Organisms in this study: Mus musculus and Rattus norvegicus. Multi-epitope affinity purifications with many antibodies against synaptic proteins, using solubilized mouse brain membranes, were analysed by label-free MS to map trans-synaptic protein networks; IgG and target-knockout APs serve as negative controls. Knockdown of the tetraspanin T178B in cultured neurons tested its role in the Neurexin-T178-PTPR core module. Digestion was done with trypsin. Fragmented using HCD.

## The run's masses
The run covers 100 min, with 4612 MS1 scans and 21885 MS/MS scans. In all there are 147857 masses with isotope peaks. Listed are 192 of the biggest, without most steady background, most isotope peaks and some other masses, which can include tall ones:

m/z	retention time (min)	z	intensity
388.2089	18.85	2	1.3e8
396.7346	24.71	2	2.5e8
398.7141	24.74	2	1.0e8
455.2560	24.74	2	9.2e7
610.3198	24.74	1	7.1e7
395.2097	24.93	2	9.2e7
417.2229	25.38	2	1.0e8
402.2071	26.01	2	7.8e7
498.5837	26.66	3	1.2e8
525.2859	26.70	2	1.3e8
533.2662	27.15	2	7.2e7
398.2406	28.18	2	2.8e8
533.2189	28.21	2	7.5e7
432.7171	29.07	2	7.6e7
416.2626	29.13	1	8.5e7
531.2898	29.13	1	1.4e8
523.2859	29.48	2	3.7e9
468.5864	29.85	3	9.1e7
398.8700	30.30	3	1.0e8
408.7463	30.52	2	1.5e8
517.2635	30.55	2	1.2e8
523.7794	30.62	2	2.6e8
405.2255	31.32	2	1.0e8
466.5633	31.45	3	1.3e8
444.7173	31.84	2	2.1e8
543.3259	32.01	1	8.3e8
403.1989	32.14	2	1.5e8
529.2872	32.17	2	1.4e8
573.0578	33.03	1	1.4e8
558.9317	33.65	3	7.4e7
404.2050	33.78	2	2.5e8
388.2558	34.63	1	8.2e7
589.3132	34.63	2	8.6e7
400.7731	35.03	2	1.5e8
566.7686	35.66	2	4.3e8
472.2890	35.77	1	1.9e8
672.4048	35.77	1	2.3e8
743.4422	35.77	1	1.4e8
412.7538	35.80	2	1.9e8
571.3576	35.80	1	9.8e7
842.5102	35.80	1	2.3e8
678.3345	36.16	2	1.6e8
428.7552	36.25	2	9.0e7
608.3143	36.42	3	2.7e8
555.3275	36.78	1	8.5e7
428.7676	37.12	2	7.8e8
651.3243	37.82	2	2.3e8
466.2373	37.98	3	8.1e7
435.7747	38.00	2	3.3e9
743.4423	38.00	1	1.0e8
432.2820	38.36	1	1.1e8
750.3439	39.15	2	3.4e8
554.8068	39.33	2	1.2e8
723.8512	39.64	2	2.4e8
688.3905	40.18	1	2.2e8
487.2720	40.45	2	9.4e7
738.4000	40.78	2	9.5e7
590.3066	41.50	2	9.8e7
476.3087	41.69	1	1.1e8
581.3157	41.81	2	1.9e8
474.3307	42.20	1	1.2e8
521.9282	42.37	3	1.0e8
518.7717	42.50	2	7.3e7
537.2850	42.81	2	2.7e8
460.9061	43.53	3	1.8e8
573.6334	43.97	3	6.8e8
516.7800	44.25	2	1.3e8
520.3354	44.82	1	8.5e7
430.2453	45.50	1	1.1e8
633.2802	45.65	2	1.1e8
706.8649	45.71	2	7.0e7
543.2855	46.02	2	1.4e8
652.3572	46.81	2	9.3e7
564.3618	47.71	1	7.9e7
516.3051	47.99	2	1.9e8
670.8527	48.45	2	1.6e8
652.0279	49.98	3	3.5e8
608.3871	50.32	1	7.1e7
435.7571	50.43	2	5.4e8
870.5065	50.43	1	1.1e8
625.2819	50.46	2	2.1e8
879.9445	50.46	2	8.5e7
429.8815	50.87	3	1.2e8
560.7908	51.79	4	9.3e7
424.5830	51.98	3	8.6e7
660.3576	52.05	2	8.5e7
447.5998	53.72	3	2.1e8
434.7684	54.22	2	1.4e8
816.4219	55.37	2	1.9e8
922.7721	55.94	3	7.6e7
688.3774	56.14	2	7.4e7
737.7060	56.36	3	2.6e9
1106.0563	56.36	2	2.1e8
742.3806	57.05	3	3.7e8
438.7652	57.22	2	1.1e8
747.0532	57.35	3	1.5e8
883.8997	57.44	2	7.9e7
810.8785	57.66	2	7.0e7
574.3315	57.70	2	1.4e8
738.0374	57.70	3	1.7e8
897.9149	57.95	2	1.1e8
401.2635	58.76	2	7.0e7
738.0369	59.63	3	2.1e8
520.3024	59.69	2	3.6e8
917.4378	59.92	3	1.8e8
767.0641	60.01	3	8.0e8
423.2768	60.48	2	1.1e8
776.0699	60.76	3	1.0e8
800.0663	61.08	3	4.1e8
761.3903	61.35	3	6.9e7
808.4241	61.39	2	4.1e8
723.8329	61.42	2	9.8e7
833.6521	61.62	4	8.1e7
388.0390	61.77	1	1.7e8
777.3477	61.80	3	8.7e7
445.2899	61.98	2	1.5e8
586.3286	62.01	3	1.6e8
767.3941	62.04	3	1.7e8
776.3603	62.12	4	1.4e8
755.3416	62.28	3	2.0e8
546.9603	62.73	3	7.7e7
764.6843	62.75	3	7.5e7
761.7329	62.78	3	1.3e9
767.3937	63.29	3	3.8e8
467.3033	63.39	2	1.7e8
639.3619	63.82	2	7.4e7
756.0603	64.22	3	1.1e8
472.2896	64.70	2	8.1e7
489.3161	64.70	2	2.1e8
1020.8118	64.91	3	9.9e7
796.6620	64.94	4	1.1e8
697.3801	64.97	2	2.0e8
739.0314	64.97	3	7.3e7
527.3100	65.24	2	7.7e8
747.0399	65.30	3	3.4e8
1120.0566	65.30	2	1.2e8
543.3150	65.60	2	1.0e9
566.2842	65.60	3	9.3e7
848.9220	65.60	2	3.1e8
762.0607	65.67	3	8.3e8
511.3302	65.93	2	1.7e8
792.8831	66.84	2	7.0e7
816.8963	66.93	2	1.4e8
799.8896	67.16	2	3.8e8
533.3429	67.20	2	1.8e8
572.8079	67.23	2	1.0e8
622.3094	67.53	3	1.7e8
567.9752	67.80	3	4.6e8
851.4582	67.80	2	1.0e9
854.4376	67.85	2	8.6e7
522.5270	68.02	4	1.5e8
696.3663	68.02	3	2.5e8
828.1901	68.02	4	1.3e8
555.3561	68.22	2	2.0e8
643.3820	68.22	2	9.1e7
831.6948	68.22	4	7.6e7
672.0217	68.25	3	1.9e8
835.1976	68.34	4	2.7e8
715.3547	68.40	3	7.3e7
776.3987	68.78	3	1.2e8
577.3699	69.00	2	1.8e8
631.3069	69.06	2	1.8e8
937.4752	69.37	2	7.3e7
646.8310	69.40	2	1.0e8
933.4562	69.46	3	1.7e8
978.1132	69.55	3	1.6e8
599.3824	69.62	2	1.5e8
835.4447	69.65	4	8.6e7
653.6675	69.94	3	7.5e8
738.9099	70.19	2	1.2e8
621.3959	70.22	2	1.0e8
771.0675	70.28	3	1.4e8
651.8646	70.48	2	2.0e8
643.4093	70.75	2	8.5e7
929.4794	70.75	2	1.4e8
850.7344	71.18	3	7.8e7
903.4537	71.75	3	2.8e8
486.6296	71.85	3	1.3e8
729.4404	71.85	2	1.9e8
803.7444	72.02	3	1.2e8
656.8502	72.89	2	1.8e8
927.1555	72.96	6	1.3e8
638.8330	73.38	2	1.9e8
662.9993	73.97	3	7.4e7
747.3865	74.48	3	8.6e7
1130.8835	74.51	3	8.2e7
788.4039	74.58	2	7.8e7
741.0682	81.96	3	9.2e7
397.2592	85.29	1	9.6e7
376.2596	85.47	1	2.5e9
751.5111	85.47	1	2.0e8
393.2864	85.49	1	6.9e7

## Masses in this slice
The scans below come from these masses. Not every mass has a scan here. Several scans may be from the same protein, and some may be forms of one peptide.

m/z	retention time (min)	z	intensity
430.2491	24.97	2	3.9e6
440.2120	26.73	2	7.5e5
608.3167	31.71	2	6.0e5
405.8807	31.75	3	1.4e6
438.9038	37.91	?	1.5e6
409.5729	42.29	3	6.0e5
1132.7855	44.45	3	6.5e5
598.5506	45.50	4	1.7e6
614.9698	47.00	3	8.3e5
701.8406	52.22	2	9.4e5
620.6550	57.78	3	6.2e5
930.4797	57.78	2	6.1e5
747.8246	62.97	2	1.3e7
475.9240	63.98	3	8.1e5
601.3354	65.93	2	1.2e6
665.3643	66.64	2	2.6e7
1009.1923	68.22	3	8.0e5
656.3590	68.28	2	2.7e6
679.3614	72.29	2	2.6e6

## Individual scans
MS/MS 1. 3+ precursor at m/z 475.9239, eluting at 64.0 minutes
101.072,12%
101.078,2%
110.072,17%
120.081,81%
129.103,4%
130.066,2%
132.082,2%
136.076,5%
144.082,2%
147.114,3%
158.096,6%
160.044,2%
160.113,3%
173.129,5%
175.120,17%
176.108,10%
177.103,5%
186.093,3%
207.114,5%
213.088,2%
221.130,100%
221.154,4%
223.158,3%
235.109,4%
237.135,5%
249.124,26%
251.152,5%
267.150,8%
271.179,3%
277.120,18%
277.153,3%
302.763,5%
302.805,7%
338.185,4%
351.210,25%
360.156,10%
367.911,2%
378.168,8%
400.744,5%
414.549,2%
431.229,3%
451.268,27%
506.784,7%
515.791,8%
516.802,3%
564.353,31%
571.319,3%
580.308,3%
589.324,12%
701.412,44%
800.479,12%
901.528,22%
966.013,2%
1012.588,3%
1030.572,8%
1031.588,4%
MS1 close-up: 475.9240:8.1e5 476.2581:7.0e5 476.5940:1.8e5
Assignment: TFFETVHIYLR
ID confidence: very strong
Identified fragments: 110.07 -> imm. H; 120.08 -> imm. F; 136.08 -> imm. Y; 175.12 -> y1; 221.13 -> a2; 223.16 -> internal HI-CO; 237.14 -> internal VH; 249.12 -> b2; 251.15 -> internal HI; 271.18 -> y2-NH3; 277.12 -> internal FE; 277.15 -> internal IY; 338.19 -> internal TVH; 351.21 -> y5++; 360.16 -> internal FET-H2O; 378.17 -> internal FET; 400.74 -> y6++; 451.27 -> y3; 506.78 -> y8-H2O++; 515.79 -> y8++; 564.35 -> y4; 589.32 -> y9++; 701.41 -> y5; 800.48 -> y6; 901.53 -> y7; 1030.57 -> y8

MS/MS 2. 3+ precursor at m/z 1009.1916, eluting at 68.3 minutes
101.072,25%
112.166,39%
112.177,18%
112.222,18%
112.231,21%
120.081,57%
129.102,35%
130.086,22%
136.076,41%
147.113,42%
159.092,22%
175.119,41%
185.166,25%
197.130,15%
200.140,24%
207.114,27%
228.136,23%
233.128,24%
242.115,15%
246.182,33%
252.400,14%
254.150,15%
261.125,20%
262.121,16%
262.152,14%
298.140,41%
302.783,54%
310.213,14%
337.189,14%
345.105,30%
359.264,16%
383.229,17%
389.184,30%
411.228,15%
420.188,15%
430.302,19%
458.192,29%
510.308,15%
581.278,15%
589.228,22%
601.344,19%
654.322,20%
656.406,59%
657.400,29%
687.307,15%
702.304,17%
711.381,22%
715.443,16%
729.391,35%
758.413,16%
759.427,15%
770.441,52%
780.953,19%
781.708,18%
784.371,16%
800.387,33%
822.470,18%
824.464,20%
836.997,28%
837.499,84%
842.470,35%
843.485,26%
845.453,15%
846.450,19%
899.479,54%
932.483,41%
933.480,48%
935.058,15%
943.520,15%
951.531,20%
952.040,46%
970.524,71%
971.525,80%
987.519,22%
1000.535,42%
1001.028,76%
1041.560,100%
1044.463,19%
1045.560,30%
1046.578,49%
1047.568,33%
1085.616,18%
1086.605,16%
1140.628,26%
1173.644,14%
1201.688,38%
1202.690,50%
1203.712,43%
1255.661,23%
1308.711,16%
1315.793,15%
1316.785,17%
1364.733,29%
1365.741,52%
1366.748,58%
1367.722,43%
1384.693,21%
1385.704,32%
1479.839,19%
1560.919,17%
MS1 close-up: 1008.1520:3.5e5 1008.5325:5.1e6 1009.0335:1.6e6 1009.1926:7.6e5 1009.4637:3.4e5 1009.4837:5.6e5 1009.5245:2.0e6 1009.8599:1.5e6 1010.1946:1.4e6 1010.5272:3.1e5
Assignment: SFQGPVLIGSSQGGVNIEDVAAENPEAIVK
ID confidence: very strong
Identified fragments: 101.07 -> imm. Q; 120.08 -> imm. F; 129.10 -> y1-H2O; 130.09 -> y1-NH3; 147.11 -> y1; 207.11 -> a2; 246.18 -> y2; 254.15 -> internal GPV; 298.14 -> internal PEA; 310.21 -> internal PVL; 359.26 -> y3; 420.19 -> b4; 430.30 -> y4; 656.41 -> y6; 711.38 -> b7-H2O; 729.39 -> b7; 770.44 -> y7; 824.46 -> b8-H2O; 842.47 -> b8; 899.48 -> y8; 970.52 -> y9; 971.53 -> y9 13C; 1041.56 -> y10; 1140.63 -> y11; 1255.66 -> y12; 1384.69 -> y13; 1385.70 -> y13 13C

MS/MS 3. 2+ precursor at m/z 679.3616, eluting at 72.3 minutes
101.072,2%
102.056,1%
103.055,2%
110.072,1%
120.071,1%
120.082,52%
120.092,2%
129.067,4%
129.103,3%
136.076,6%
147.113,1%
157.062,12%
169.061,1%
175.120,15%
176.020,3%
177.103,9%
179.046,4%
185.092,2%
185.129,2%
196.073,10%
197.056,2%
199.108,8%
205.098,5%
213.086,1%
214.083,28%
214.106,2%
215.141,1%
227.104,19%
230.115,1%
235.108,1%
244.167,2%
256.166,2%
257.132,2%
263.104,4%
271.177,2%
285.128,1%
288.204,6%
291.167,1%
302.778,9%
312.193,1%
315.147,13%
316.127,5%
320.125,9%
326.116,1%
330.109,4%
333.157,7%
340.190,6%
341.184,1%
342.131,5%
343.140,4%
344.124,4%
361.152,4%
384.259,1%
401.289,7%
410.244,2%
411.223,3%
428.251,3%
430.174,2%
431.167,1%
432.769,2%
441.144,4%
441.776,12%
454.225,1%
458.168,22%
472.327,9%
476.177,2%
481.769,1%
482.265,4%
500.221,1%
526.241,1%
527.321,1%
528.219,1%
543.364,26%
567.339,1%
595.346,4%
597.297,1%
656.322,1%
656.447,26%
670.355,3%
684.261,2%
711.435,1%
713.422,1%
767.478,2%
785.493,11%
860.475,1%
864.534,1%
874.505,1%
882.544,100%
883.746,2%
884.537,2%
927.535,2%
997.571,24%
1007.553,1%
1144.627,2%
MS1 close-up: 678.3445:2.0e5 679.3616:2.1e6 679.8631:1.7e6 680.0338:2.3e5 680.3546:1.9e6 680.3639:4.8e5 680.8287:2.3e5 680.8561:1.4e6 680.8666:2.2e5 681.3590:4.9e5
Assignment: [Formyl]-QGFDPEIAALIR
ID confidence: moderate
Identified fragments: 101.07 -> imm. Q; 102.06 -> imm. E; 120.08 -> imm. F; 129.07 -> a1; 157.06 -> b1; 175.12 -> y1; 177.10 -> internal GF-CO; 185.09 -> internal DP-CO; 185.13 -> internal IA; 196.07 -> b2-H2O; 197.06 -> b2-NH3; 199.11 -> internal PE-CO; 205.10 -> internal GF; 213.09 -> internal DP; 214.08 -> b2; 227.10 -> internal PE; 235.11 -> internal FD-CO; 256.17 -> internal IAA; 263.10 -> internal FD; 271.18 -> y2-NH3; 288.20 -> y2; 320.13 -> internal GFD; 333.16 -> a3; 340.19 -> internal PEI; 342.13 -> internal DPE; 343.14 -> b3-H2O; 344.12 -> b3-NH3; 361.15 -> b3; 384.26 -> y3-NH3; 401.29 -> y3; 411.22 -> internal PEIA; 432.77 -> y8-H2O++; 441.78 -> y8++; 458.17 -> b4-H2O; 472.33 -> y4; 476.18 -> b4; 482.27 -> internal PEIAA; 543.36 -> y5; 595.35 -> internal PEIAAL; 656.45 -> y6; 670.36 -> prec-H2O++; 684.26 -> b6-H2O; 767.48 -> y7-H2O; 785.49 -> y7; 864.53 -> y8-H2O; 882.54 -> y8; 997.57 -> y9

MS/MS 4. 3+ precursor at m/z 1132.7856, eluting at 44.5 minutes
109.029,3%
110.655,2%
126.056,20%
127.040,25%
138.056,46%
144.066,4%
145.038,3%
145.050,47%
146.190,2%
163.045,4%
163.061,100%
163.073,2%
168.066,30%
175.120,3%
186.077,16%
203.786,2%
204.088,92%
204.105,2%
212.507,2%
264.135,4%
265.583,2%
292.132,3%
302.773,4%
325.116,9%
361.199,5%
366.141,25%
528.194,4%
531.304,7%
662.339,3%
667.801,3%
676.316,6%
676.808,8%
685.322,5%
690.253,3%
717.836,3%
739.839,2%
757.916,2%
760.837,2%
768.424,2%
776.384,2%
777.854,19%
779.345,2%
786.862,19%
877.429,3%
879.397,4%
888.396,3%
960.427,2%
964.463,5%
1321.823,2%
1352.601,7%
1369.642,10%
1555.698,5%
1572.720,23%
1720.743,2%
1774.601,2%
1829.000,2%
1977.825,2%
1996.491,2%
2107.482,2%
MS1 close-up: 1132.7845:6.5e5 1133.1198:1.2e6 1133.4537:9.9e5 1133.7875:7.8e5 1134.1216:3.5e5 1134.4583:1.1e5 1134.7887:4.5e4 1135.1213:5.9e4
Assignment: QYN[Glycan:HexNAc2Hex10]STNMGLWR
ID confidence: strong
Identified fragments: 138.06 -> oxonium HexNAc fragment; 144.07 -> oxonium HexNAc fragment; 168.07 -> oxonium HexNAc-2H2O; 175.12 -> y1; 186.08 -> oxonium HexNAc-H2O; 204.09 -> oxonium HexNAc; 264.14 -> a2; 292.13 -> b2; 361.20 -> y2; 366.14 -> oxonium HexHexNAc; 528.19 -> oxonium Hex2HexNAc; 531.30 -> y4; 662.34 -> y5; 685.32 -> Y0++; 776.38 -> y6; 786.86 -> Y1++; 877.43 -> y7; 888.40 -> Y2++; 964.46 -> y8; 1369.64 -> Y0; 1572.72 -> Y1

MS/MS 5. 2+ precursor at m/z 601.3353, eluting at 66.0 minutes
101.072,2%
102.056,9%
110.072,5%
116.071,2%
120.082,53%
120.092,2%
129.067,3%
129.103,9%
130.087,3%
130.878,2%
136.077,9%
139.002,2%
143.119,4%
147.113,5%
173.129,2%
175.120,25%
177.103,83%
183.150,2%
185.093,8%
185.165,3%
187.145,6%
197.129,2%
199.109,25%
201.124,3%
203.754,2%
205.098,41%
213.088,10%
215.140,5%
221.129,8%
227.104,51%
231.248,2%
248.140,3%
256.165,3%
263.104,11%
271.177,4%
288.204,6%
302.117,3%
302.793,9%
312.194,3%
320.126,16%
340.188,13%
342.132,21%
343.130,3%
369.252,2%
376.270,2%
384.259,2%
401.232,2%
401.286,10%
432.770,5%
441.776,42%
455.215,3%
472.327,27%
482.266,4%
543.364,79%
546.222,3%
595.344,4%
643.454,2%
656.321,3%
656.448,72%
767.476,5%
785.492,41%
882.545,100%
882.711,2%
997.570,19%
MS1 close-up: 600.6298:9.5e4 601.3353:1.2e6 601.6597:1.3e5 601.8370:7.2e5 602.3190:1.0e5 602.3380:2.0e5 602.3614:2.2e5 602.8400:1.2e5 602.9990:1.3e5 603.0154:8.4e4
Assignment: GFDPEIAALIR
ID confidence: very strong
Identified fragments: 102.06 -> imm. E; 120.08 -> imm. F; 175.12 -> y1; 177.10 -> a2; 185.09 -> internal DP-CO; 199.11 -> internal PE-CO; 205.10 -> b2; 213.09 -> internal DP; 227.10 -> internal PE; 256.17 -> internal IAA; 263.10 -> internal FD; 271.18 -> y2-NH3; 288.20 -> y2; 302.12 -> b3-H2O; 320.13 -> b3; 340.19 -> internal PEI; 342.13 -> internal DPE; 369.25 -> internal IAAL; 384.26 -> y3-NH3; 401.29 -> y3; 432.77 -> y8-H2O++; 441.78 -> y8++; 455.22 -> internal DPEI; 472.33 -> y4; 482.27 -> internal PEIAA; 543.36 -> y5; 546.22 -> b5; 595.34 -> internal PEIAAL; 656.45 -> y6; 767.48 -> y7-H2O; 785.49 -> y7; 882.55 -> y8; 997.57 -> y9

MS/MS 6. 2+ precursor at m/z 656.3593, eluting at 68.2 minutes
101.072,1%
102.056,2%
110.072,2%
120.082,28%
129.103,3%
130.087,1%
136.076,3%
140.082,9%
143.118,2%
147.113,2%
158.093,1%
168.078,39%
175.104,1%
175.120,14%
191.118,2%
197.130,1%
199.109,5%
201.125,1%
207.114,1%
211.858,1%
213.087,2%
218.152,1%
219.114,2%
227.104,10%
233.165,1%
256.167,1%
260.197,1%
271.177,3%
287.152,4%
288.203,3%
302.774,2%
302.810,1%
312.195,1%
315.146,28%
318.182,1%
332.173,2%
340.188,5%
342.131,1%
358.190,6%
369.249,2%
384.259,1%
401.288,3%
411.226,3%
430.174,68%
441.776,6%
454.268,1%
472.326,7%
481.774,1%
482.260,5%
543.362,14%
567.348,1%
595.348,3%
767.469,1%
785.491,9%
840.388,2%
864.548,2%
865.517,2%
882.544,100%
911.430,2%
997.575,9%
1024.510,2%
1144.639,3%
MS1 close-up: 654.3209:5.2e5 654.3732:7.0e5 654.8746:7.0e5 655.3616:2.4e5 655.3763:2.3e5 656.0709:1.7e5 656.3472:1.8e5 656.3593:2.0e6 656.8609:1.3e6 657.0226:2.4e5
Assignment: unidentified

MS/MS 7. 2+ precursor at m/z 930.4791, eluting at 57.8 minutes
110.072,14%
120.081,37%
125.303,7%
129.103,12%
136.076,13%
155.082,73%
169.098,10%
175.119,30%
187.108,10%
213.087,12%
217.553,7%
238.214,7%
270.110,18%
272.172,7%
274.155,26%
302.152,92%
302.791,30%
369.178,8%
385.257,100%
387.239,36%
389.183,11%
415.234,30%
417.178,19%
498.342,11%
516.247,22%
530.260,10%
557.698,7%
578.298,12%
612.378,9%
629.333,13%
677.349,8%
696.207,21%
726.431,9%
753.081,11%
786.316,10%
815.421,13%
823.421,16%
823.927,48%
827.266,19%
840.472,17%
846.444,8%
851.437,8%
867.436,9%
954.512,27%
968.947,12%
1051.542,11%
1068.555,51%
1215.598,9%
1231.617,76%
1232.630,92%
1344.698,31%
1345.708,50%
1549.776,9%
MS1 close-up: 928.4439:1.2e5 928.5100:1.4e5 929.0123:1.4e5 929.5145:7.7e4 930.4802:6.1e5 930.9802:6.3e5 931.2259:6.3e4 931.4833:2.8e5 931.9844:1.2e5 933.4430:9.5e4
Assignment: VDPGFIYNNNNNLPLR
ID confidence: very strong
Identified fragments: 120.08 -> imm. F; 136.08 -> imm. Y; 175.12 -> y1; 187.11 -> a2; 270.11 -> internal DPG; 302.15 -> internal PGF; 369.18 -> b4; 385.26 -> y3; 415.23 -> internal PGFI; 417.18 -> internal DPGF; 498.34 -> y4; 516.25 -> b5; 578.30 -> internal PGFIY; 612.38 -> y5; 629.33 -> b6; 726.43 -> y6; 823.42 -> y14++; 840.47 -> y7; 954.51 -> y8; 1051.54 -> y9-NH3; 1068.56 -> y9; 1231.62 -> y10; 1232.63 -> y10 13C; 1344.70 -> y11; 1345.71 -> y11 13C

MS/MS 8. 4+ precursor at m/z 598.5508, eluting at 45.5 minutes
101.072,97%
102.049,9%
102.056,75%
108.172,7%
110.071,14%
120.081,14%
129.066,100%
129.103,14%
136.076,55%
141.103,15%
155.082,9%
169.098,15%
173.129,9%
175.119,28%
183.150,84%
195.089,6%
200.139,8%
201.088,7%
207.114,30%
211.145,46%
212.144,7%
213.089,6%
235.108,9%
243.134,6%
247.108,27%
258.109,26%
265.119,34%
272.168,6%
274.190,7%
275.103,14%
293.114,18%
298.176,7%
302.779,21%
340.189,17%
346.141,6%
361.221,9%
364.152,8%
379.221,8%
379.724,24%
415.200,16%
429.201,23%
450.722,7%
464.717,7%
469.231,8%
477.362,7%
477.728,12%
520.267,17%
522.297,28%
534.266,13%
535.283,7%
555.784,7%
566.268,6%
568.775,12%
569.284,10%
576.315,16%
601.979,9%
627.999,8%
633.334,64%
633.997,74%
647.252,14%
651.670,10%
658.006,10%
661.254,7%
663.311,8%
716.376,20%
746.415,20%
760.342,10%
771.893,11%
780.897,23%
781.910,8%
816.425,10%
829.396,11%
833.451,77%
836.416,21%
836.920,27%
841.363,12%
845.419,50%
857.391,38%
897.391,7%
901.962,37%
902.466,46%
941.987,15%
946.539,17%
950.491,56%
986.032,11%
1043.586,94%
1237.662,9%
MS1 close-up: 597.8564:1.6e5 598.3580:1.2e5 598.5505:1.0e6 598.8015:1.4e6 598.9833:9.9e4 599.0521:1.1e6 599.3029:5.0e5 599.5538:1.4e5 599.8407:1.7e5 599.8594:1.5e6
Assignment: GAEYAPLEEGHGHPLSLGNTSVR
ID confidence: very strong
Identified fragments: 101.07 -> a2; 102.06 -> imm. E; 110.07 -> imm. H; 129.07 -> b2; 136.08 -> imm. Y; 141.10 -> internal AP-CO; 169.10 -> internal AP; 175.12 -> y1; 183.15 -> internal PL-CO; 195.09 -> internal GH; 201.09 -> internal AE; 207.11 -> internal YA-CO; 211.15 -> internal PL; 235.11 -> internal YA; 243.13 -> internal LE; 258.11 -> b3; 265.12 -> internal EY-CO; 274.19 -> y2; 275.10 -> internal EY-H2O; 293.11 -> internal EY; 298.18 -> internal PLS; 340.19 -> internal PLE; 346.14 -> internal AEY-H2O; 361.22 -> y3; 364.15 -> internal AEY; 429.20 -> internal LEEG; 469.23 -> internal PLEE; 522.30 -> y10++; 576.32 -> y5; 633.33 -> y6; 634.00 -> y18+++; 663.31 -> internal PLEEGH; 716.38 -> y14++; 746.42 -> y7; 771.89 -> y15-H2O++; 780.90 -> y15++; 816.43 -> y8-NH3; 833.45 -> y8; 836.42 -> y16-H2O++; 836.92 -> y16-NH3++; 845.42 -> y16++; 901.96 -> y17++; 902.47 -> y17++ 13C; 941.99 -> y18-NH3++; 946.54 -> y9; 950.49 -> y18++; 1043.59 -> y10; 1237.66 -> y12

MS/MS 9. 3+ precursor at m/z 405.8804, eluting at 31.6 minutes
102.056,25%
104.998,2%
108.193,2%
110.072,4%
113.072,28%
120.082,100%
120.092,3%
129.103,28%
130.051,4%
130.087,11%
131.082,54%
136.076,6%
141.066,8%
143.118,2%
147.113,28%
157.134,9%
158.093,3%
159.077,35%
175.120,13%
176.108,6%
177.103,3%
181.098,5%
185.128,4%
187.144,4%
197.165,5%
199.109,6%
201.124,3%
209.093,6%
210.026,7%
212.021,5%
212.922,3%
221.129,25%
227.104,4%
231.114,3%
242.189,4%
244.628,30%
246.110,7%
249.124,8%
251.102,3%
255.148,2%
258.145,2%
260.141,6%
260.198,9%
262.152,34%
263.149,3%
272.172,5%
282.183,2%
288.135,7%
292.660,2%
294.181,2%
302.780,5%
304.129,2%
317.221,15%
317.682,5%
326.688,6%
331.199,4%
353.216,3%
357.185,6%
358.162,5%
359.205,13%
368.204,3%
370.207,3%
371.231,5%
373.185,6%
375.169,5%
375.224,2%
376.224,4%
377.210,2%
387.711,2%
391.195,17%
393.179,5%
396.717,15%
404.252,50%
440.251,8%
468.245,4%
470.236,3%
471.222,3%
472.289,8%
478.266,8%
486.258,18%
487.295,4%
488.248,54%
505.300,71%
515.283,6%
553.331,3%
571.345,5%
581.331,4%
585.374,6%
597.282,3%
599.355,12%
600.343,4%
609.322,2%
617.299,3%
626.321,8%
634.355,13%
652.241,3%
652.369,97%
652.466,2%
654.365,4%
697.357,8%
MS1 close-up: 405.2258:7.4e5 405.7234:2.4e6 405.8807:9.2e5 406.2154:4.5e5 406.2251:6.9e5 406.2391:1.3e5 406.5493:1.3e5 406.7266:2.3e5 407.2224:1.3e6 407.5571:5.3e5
Assignment: KLEDLEPESR
ID confidence: very strong
Identified fragments: 102.06 -> imm. E; 158.09 -> y1-NH3; 175.12 -> y1; 242.19 -> b2; 244.63 -> y4++; 262.15 -> y2; 353.22 -> b3-H2O; 371.23 -> b3; 373.19 -> y3-H2O; 391.20 -> y3; 468.25 -> b4-H2O; 470.24 -> y4-H2O; 471.22 -> y4-NH3; 486.26 -> b4; 488.25 -> y4; 581.33 -> b5-H2O

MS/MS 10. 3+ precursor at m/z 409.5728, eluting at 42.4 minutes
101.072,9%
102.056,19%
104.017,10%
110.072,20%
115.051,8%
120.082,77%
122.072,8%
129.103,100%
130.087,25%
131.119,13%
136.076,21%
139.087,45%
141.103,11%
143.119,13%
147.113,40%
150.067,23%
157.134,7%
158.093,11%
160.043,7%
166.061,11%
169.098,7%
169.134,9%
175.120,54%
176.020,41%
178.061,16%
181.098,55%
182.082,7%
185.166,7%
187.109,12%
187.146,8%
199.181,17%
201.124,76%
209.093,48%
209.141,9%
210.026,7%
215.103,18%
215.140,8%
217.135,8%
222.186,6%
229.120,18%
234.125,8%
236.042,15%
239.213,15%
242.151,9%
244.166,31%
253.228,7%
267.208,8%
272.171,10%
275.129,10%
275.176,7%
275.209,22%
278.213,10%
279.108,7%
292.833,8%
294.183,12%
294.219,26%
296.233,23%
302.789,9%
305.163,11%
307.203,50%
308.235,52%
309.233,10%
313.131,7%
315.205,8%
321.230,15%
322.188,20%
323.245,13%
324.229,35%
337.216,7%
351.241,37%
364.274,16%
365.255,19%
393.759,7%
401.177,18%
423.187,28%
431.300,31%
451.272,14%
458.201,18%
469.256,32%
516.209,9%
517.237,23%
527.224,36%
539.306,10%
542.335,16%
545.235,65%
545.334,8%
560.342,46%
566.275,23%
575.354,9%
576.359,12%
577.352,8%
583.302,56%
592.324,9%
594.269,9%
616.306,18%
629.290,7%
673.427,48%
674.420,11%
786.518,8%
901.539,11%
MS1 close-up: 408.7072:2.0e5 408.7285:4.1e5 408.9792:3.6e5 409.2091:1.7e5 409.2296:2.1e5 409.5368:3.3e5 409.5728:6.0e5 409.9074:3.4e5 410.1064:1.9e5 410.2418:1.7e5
Assignment: EPVDIIEGVKK
ID confidence: very strong
Identified fragments: 102.06 -> a1; 129.10 -> y1-H2O; 130.09 -> y1-NH3; 147.11 -> y1; 209.09 -> b2-H2O; 275.21 -> y2; 337.22 -> y6++; 393.76 -> y7++; 423.19 -> b4-H2O; 431.30 -> y4; 451.27 -> y8++; 542.34 -> y5-H2O; 560.34 -> y5; 673.43 -> y6; 786.52 -> y7; 901.54 -> y8

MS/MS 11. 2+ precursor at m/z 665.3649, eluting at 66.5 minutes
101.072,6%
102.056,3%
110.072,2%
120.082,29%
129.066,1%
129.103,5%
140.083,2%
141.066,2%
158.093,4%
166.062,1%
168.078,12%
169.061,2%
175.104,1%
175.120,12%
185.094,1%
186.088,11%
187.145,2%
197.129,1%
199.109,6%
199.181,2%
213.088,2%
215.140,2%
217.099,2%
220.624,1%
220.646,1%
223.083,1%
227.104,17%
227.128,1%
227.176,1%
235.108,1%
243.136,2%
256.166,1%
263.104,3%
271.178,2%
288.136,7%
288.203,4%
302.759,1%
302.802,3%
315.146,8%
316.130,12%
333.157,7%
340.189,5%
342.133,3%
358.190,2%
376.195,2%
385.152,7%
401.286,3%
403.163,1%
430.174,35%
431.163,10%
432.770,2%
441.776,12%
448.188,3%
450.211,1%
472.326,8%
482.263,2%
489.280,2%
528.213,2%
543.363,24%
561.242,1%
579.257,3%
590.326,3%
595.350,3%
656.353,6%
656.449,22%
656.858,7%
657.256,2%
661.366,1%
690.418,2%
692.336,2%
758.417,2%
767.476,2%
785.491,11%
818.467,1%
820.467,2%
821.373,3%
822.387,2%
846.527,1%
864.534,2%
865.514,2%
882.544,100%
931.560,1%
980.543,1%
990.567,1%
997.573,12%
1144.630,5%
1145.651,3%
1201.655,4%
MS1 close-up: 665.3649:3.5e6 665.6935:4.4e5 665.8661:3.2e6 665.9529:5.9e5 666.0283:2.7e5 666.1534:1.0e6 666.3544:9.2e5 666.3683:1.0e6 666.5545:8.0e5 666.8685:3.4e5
Against scan 5, this peptide measures about 128.06 Da heavier. Shared peaks include scan 5's y3, y4, y5, y6, y7, y8, y8++ and y9. Shifted by that mass: that scan's b2 to 333.16 (b3 here), b3 to 448.19 (b4 here).
Assignment: QGFDPEIAALIR
ID confidence: very strong
Identified fragments: 101.07 -> a1; 102.06 -> imm. E; 120.08 -> imm. F; 158.09 -> a2; 168.08 -> b2-H2O; 169.06 -> b2-NH3; 175.12 -> y1; 185.09 -> internal DP-CO; 186.09 -> b2; 199.11 -> internal PE-CO; 199.18 -> internal LI-CO; 213.09 -> internal DP; 215.14 -> internal EI-CO; 227.10 -> internal PE; 227.18 -> internal LI; 235.11 -> internal FD-CO; 243.14 -> internal EI; 256.17 -> internal IAA; 263.10 -> internal FD; 271.18 -> y2-NH3; 288.20 -> y2; 315.15 -> b3-H2O; 316.13 -> b3-NH3; 333.16 -> b3; 340.19 -> internal PEI; 342.13 -> internal DPE; 401.29 -> y3; 430.17 -> b4-H2O; 431.16 -> b4-NH3; 432.77 -> y8-H2O++; 441.78 -> y8++; 448.19 -> b4; 472.33 -> y4; 482.26 -> internal PEIAA; 528.21 -> b5-NH3; 543.36 -> y5; 595.35 -> internal PEIAAL; 656.35 -> prec-H2O++; 656.45 -> y6; 656.86 -> prec-NH3++; 657.26 -> b6-NH3; 767.48 -> y7-H2O; 785.49 -> y7; 864.53 -> y8-H2O; 865.51 -> y8-NH3; 882.54 -> y8; 980.54 -> y9-NH3; 997.57 -> y9; 1144.63 -> y10; 1201.66 -> y11

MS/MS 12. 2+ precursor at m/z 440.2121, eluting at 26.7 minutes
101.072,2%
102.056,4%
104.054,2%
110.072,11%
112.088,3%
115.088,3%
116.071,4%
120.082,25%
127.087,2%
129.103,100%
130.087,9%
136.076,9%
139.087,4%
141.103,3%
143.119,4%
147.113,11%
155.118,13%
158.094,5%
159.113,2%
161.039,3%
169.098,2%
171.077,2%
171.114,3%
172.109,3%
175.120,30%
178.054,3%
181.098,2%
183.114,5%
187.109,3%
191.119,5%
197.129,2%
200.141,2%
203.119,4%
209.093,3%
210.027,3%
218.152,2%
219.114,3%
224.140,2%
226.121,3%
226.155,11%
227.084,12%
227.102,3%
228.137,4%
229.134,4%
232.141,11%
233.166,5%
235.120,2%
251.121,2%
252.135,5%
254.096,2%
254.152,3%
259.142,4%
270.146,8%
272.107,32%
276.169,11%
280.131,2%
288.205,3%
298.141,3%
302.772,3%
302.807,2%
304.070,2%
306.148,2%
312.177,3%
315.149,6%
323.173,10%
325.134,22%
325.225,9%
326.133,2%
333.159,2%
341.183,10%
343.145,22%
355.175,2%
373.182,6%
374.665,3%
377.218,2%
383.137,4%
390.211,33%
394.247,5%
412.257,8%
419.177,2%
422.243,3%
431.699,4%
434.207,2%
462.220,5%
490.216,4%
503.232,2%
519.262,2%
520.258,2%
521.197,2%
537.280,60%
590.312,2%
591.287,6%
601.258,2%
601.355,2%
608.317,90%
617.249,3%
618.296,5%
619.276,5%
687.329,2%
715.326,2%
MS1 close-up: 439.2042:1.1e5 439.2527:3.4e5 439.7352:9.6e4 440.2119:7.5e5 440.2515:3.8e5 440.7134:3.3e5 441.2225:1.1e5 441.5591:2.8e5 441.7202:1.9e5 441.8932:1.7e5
Assignment: C[Pyro-carbamidomethyl]KAFNTR
ID confidence: moderate
Identified fragments: 112.09 -> imm. R-NH3; 120.08 -> imm. F; 158.09 -> y1-NH3; 175.12 -> y1; 191.12 -> internal AF-CO; 200.14 -> internal KA; 219.11 -> internal AF; 254.10 -> b2-H2O; 259.14 -> y2-NH3; 272.11 -> b2; 276.17 -> y2; 315.15 -> a3; 325.13 -> b3-H2O; 333.16 -> internal AFN; 343.15 -> b3; 373.18 -> y3-NH3; 390.21 -> y3; 431.70 -> prec-NH3++; 434.21 -> internal AFNT; 462.22 -> a4; 490.22 -> b4; 520.26 -> y4-NH3; 537.28 -> y4; 590.31 -> y5-H2O; 591.29 -> y5-NH3; 608.32 -> y5

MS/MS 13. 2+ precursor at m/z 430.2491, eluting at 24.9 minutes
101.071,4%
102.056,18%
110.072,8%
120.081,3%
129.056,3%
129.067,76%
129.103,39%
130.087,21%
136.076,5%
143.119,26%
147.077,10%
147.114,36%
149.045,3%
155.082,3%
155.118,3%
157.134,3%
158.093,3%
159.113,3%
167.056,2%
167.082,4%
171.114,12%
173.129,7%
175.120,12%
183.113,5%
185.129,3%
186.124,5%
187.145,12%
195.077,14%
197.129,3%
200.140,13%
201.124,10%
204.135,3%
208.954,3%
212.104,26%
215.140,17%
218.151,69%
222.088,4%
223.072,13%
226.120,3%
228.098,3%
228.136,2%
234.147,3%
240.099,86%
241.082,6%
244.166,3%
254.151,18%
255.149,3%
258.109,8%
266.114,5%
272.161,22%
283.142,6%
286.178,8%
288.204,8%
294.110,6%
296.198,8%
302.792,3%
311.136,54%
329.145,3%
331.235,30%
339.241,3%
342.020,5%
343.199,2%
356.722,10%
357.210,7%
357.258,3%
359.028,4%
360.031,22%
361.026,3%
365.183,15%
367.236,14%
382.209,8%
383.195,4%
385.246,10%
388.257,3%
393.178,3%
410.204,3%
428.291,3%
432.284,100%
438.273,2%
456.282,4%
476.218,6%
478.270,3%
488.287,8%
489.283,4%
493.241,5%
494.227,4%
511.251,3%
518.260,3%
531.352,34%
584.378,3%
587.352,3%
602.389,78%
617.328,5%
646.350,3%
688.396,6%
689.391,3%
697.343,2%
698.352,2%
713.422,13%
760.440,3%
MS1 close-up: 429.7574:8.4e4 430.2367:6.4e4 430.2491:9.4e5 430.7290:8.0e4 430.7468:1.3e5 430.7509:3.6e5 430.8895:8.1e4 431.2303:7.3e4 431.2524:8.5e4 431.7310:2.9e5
Assignment: EQAVTLAK
ID confidence: very strong
Identified fragments: 101.07 -> imm. Q; 102.06 -> a1; 129.10 -> y1-H2O; 130.09 -> y1-NH3; 143.12 -> internal AV-CO; 147.11 -> y1; 157.13 -> internal LA-CO; 171.11 -> internal AV; 185.13 -> internal LA; 187.15 -> internal TL-CO; 197.13 -> internal TL-H2O; 200.14 -> y2-H2O; 201.12 -> y2-NH3; 215.14 -> internal TL; 218.15 -> y2; 240.10 -> b2-H2O; 241.08 -> b2-NH3; 254.15 -> internal AVT-H2O; 258.11 -> b2; 272.16 -> internal AVT; 286.18 -> internal TLA; 311.14 -> b3-H2O; 329.15 -> b3; 331.24 -> y3; 356.72 -> y7-H2O++; 385.25 -> internal AVTL; 410.20 -> b4-H2O; 432.28 -> y4; 511.25 -> b5-H2O; 531.35 -> y5; 584.38 -> y6-H2O; 602.39 -> y6; 713.42 -> y7-NH3

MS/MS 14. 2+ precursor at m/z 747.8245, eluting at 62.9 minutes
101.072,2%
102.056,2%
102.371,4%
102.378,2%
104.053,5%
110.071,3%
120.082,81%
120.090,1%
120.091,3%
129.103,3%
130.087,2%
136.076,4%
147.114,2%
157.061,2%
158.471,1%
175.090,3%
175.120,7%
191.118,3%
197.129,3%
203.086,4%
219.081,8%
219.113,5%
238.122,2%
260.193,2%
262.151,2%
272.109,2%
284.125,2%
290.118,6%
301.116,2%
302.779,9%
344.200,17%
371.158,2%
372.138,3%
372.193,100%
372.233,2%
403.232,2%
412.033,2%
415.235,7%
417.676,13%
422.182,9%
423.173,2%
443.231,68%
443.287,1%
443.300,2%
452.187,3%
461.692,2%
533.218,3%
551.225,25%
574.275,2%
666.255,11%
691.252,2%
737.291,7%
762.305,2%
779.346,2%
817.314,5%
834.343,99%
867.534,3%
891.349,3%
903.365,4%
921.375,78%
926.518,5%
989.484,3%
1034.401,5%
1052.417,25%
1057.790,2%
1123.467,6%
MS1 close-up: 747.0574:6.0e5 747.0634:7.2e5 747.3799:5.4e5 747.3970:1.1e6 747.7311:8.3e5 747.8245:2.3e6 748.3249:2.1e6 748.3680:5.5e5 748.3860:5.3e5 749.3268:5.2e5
Assignment: [Gln->pyro-Glu]-QLFAMSPADEC[Carbamidomethyl]SR
ID confidence: very strong
Identified fragments: 101.07 -> imm. Q; 102.06 -> imm. E; 104.05 -> imm. M; 120.08 -> imm. F; 175.09 -> internal AM-CO; 175.12 -> y1; 191.12 -> internal FA-CO; 197.13 -> a2; 203.09 -> internal AM; 219.08 -> internal MS; 219.11 -> internal FA; 262.15 -> y2; 272.11 -> internal AMS-H2O; 284.13 -> internal PAD; 290.12 -> internal AMS; 344.20 -> a3; 371.16 -> internal SPAD; 372.19 -> b3; 415.24 -> a4; 417.68 -> y7++; 422.18 -> y3; 443.23 -> b4; 452.19 -> y8-H2O++; 533.22 -> y4-H2O; 551.23 -> y4; 574.28 -> b5; 666.26 -> y5; 737.29 -> y6; 817.31 -> y7-NH3; 834.34 -> y7; 903.37 -> y8-H2O; 921.38 -> y8; 1034.40 -> y9-H2O; 1052.42 -> y9

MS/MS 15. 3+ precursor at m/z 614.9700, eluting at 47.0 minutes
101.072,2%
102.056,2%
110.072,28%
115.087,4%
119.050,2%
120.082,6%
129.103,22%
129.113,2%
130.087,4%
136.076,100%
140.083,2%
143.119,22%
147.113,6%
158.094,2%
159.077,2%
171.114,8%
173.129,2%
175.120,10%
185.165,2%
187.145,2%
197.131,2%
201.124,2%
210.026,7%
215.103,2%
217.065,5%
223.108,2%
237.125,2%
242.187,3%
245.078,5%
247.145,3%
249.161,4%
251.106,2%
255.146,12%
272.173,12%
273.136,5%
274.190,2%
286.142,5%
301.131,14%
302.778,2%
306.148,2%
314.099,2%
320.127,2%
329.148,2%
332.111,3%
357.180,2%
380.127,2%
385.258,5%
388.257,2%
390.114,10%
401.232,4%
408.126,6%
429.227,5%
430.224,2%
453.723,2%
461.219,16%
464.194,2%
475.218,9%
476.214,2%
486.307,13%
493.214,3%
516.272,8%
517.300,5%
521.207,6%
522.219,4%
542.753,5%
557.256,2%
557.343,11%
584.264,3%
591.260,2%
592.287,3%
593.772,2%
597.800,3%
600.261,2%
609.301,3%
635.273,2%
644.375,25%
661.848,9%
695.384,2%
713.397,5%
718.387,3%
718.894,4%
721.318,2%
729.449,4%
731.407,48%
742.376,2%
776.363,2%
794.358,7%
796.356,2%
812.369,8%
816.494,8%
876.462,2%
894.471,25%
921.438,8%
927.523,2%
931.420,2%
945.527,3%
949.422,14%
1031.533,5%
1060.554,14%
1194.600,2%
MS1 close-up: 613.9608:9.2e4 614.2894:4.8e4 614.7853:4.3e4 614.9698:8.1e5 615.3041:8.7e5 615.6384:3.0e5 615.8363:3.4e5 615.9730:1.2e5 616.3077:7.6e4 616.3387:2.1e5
Assignment: C[Pyro-carbamidomethyl]TYIKYHYSSATIPR
ID confidence: moderate
Identified fragments: 110.07 -> imm. H; 129.11 -> imm. R; 136.08 -> imm. Y; 158.09 -> y1-NH3; 159.08 -> internal SA; 175.12 -> y1; 217.07 -> a2; 223.11 -> internal YS-CO; 242.19 -> internal IK; 251.11 -> internal YS; 255.15 -> y2-NH3; 272.17 -> y2; 273.14 -> internal YH-CO; 301.13 -> internal YH; 380.13 -> a3; 385.26 -> y3; 390.11 -> b3-H2O; 408.13 -> b3; 429.23 -> internal KYH; 464.19 -> internal YHY; 475.22 -> b7++; 486.31 -> y4; 493.21 -> a4; 516.27 -> y9++; 521.21 -> b4; 557.34 -> y5; 591.26 -> b9-H2O++; 592.29 -> internal KYHY; 597.80 -> y10++; 600.26 -> b9++; 635.27 -> b10-NH3++; 644.38 -> y6; 661.85 -> y11++; 713.40 -> y7-H2O; 718.39 -> y12++; 718.89 -> y12++ 13C; 721.32 -> b12-NH3++; 731.41 -> y7; 794.36 -> b6-H2O; 812.37 -> b6; 876.46 -> y8-H2O; 894.47 -> y8; 921.44 -> a7; 931.42 -> b7-H2O; 949.42 -> b7; 1031.53 -> y9; 1194.60 -> y10

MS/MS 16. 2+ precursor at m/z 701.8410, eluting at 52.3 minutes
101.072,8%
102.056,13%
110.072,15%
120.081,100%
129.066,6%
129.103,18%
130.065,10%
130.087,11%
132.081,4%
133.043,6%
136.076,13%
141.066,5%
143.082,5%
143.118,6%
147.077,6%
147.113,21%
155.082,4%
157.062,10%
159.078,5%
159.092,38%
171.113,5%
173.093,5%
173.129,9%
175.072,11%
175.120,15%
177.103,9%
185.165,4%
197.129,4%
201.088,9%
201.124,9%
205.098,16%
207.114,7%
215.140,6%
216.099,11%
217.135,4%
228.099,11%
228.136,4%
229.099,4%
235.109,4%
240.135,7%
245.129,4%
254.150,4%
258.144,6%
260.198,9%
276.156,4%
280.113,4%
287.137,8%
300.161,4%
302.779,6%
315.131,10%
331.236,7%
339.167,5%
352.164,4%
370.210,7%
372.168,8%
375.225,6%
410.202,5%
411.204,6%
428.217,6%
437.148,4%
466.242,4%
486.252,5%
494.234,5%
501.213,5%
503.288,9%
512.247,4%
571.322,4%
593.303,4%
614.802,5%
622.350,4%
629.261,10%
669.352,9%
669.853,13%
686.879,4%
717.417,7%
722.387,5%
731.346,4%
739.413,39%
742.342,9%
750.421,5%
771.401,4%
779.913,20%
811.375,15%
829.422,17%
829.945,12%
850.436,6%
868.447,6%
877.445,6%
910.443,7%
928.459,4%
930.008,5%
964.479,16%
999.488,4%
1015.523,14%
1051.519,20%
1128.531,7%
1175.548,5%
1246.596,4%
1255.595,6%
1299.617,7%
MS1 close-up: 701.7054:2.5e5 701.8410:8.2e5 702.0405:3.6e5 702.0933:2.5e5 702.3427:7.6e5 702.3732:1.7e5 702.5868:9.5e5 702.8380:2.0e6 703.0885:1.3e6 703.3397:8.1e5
Assignment: FGFSSC[Carbamidomethyl]TLQVEK
ID confidence: very strong
Identified fragments: 101.07 -> imm. Q; 102.06 -> imm. E; 120.08 -> imm. F; 129.10 -> y1-H2O; 130.09 -> y1-NH3; 133.04 -> imm. C(cam); 147.11 -> y1; 177.10 -> a2; 205.10 -> b2; 258.14 -> y2-H2O; 276.16 -> y2; 352.16 -> b3; 375.23 -> y3; 486.25 -> y4-NH3; 503.29 -> y4; 717.42 -> y6; 877.45 -> y7; 964.48 -> y8; 1051.52 -> y9; 1255.60 -> y11

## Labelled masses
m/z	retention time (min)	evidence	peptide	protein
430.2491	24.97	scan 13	EQAVTLAK	Sucla2
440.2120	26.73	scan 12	C[Pyro-carbamidomethyl]KAFNTR (uncertain)	Tmem178b, if the peptide is right
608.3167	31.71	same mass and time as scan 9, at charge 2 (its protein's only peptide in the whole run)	KLEDLEPESR	Mrpl54 (rests on one peptide)
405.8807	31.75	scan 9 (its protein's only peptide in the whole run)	KLEDLEPESR	Mrpl54 (rests on one peptide)
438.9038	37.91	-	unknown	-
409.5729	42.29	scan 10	EPVDIIEGVKK	Sucla2
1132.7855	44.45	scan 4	QYN[Glycan:HexNAc2Hex10]STNMGLWR	Tmem178b
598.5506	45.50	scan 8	GAEYAPLEEGHGHPLSLGNTSVR	Slc30a3
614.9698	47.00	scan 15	C[Pyro-carbamidomethyl]TYIKYHYSSATIPR (uncertain)	Tmem178b, if the peptide is right
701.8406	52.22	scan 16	FGFSSC[Carbamidomethyl]TLQVEK	Slc30a3
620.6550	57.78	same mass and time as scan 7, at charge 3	VDPGFIYNNNNNLPLR	Tmem178b
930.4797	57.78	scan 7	VDPGFIYNNNNNLPLR	Tmem178b
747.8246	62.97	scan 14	[Gln->pyro-Glu]-QLFAMSPADEC[Carbamidomethyl]SR	Tmem178b
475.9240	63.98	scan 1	TFFETVHIYLR	Brinp1 (or a close relative)
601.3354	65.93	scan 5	GFDPEIAALIR	Tmem178b
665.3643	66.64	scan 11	QGFDPEIAALIR	Tmem178b
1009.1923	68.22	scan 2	SFQGPVLIGSSQGGVNIEDVAAENPEAIVK	Sucla2
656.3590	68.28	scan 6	unknown	-
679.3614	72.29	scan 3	[Formyl]-QGFDPEIAALIR (uncertain)	Tmem178b, if the peptide is right

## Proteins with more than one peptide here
- Scans 2, 10 and 13: 3 peptides of Succinate--CoA ligase [ADP-forming] subunit beta, mitochondrial (Sucla2, F1LM47, Rattus norvegicus). These scans cover residues 161-209 of its 448 residues.
- Scans 4, 5, 7, 11 and 14: 5 peptides of Transmembrane protein 178B (Tmem178b, A0A5F8MQ13, Mus musculus). These scans cover residues 51-66, 87-110 and 115-126 of its 294 residues. Scans 3, 12 and 15 may belong here too.
- Scans 8 and 16: 2 peptides of Probable proton-coupled zinc antiporter SLC30A3 (Slc30a3, Q6QIX3, Rattus norvegicus). These scans cover residues 211-233 and 360-371 of its 388 residues.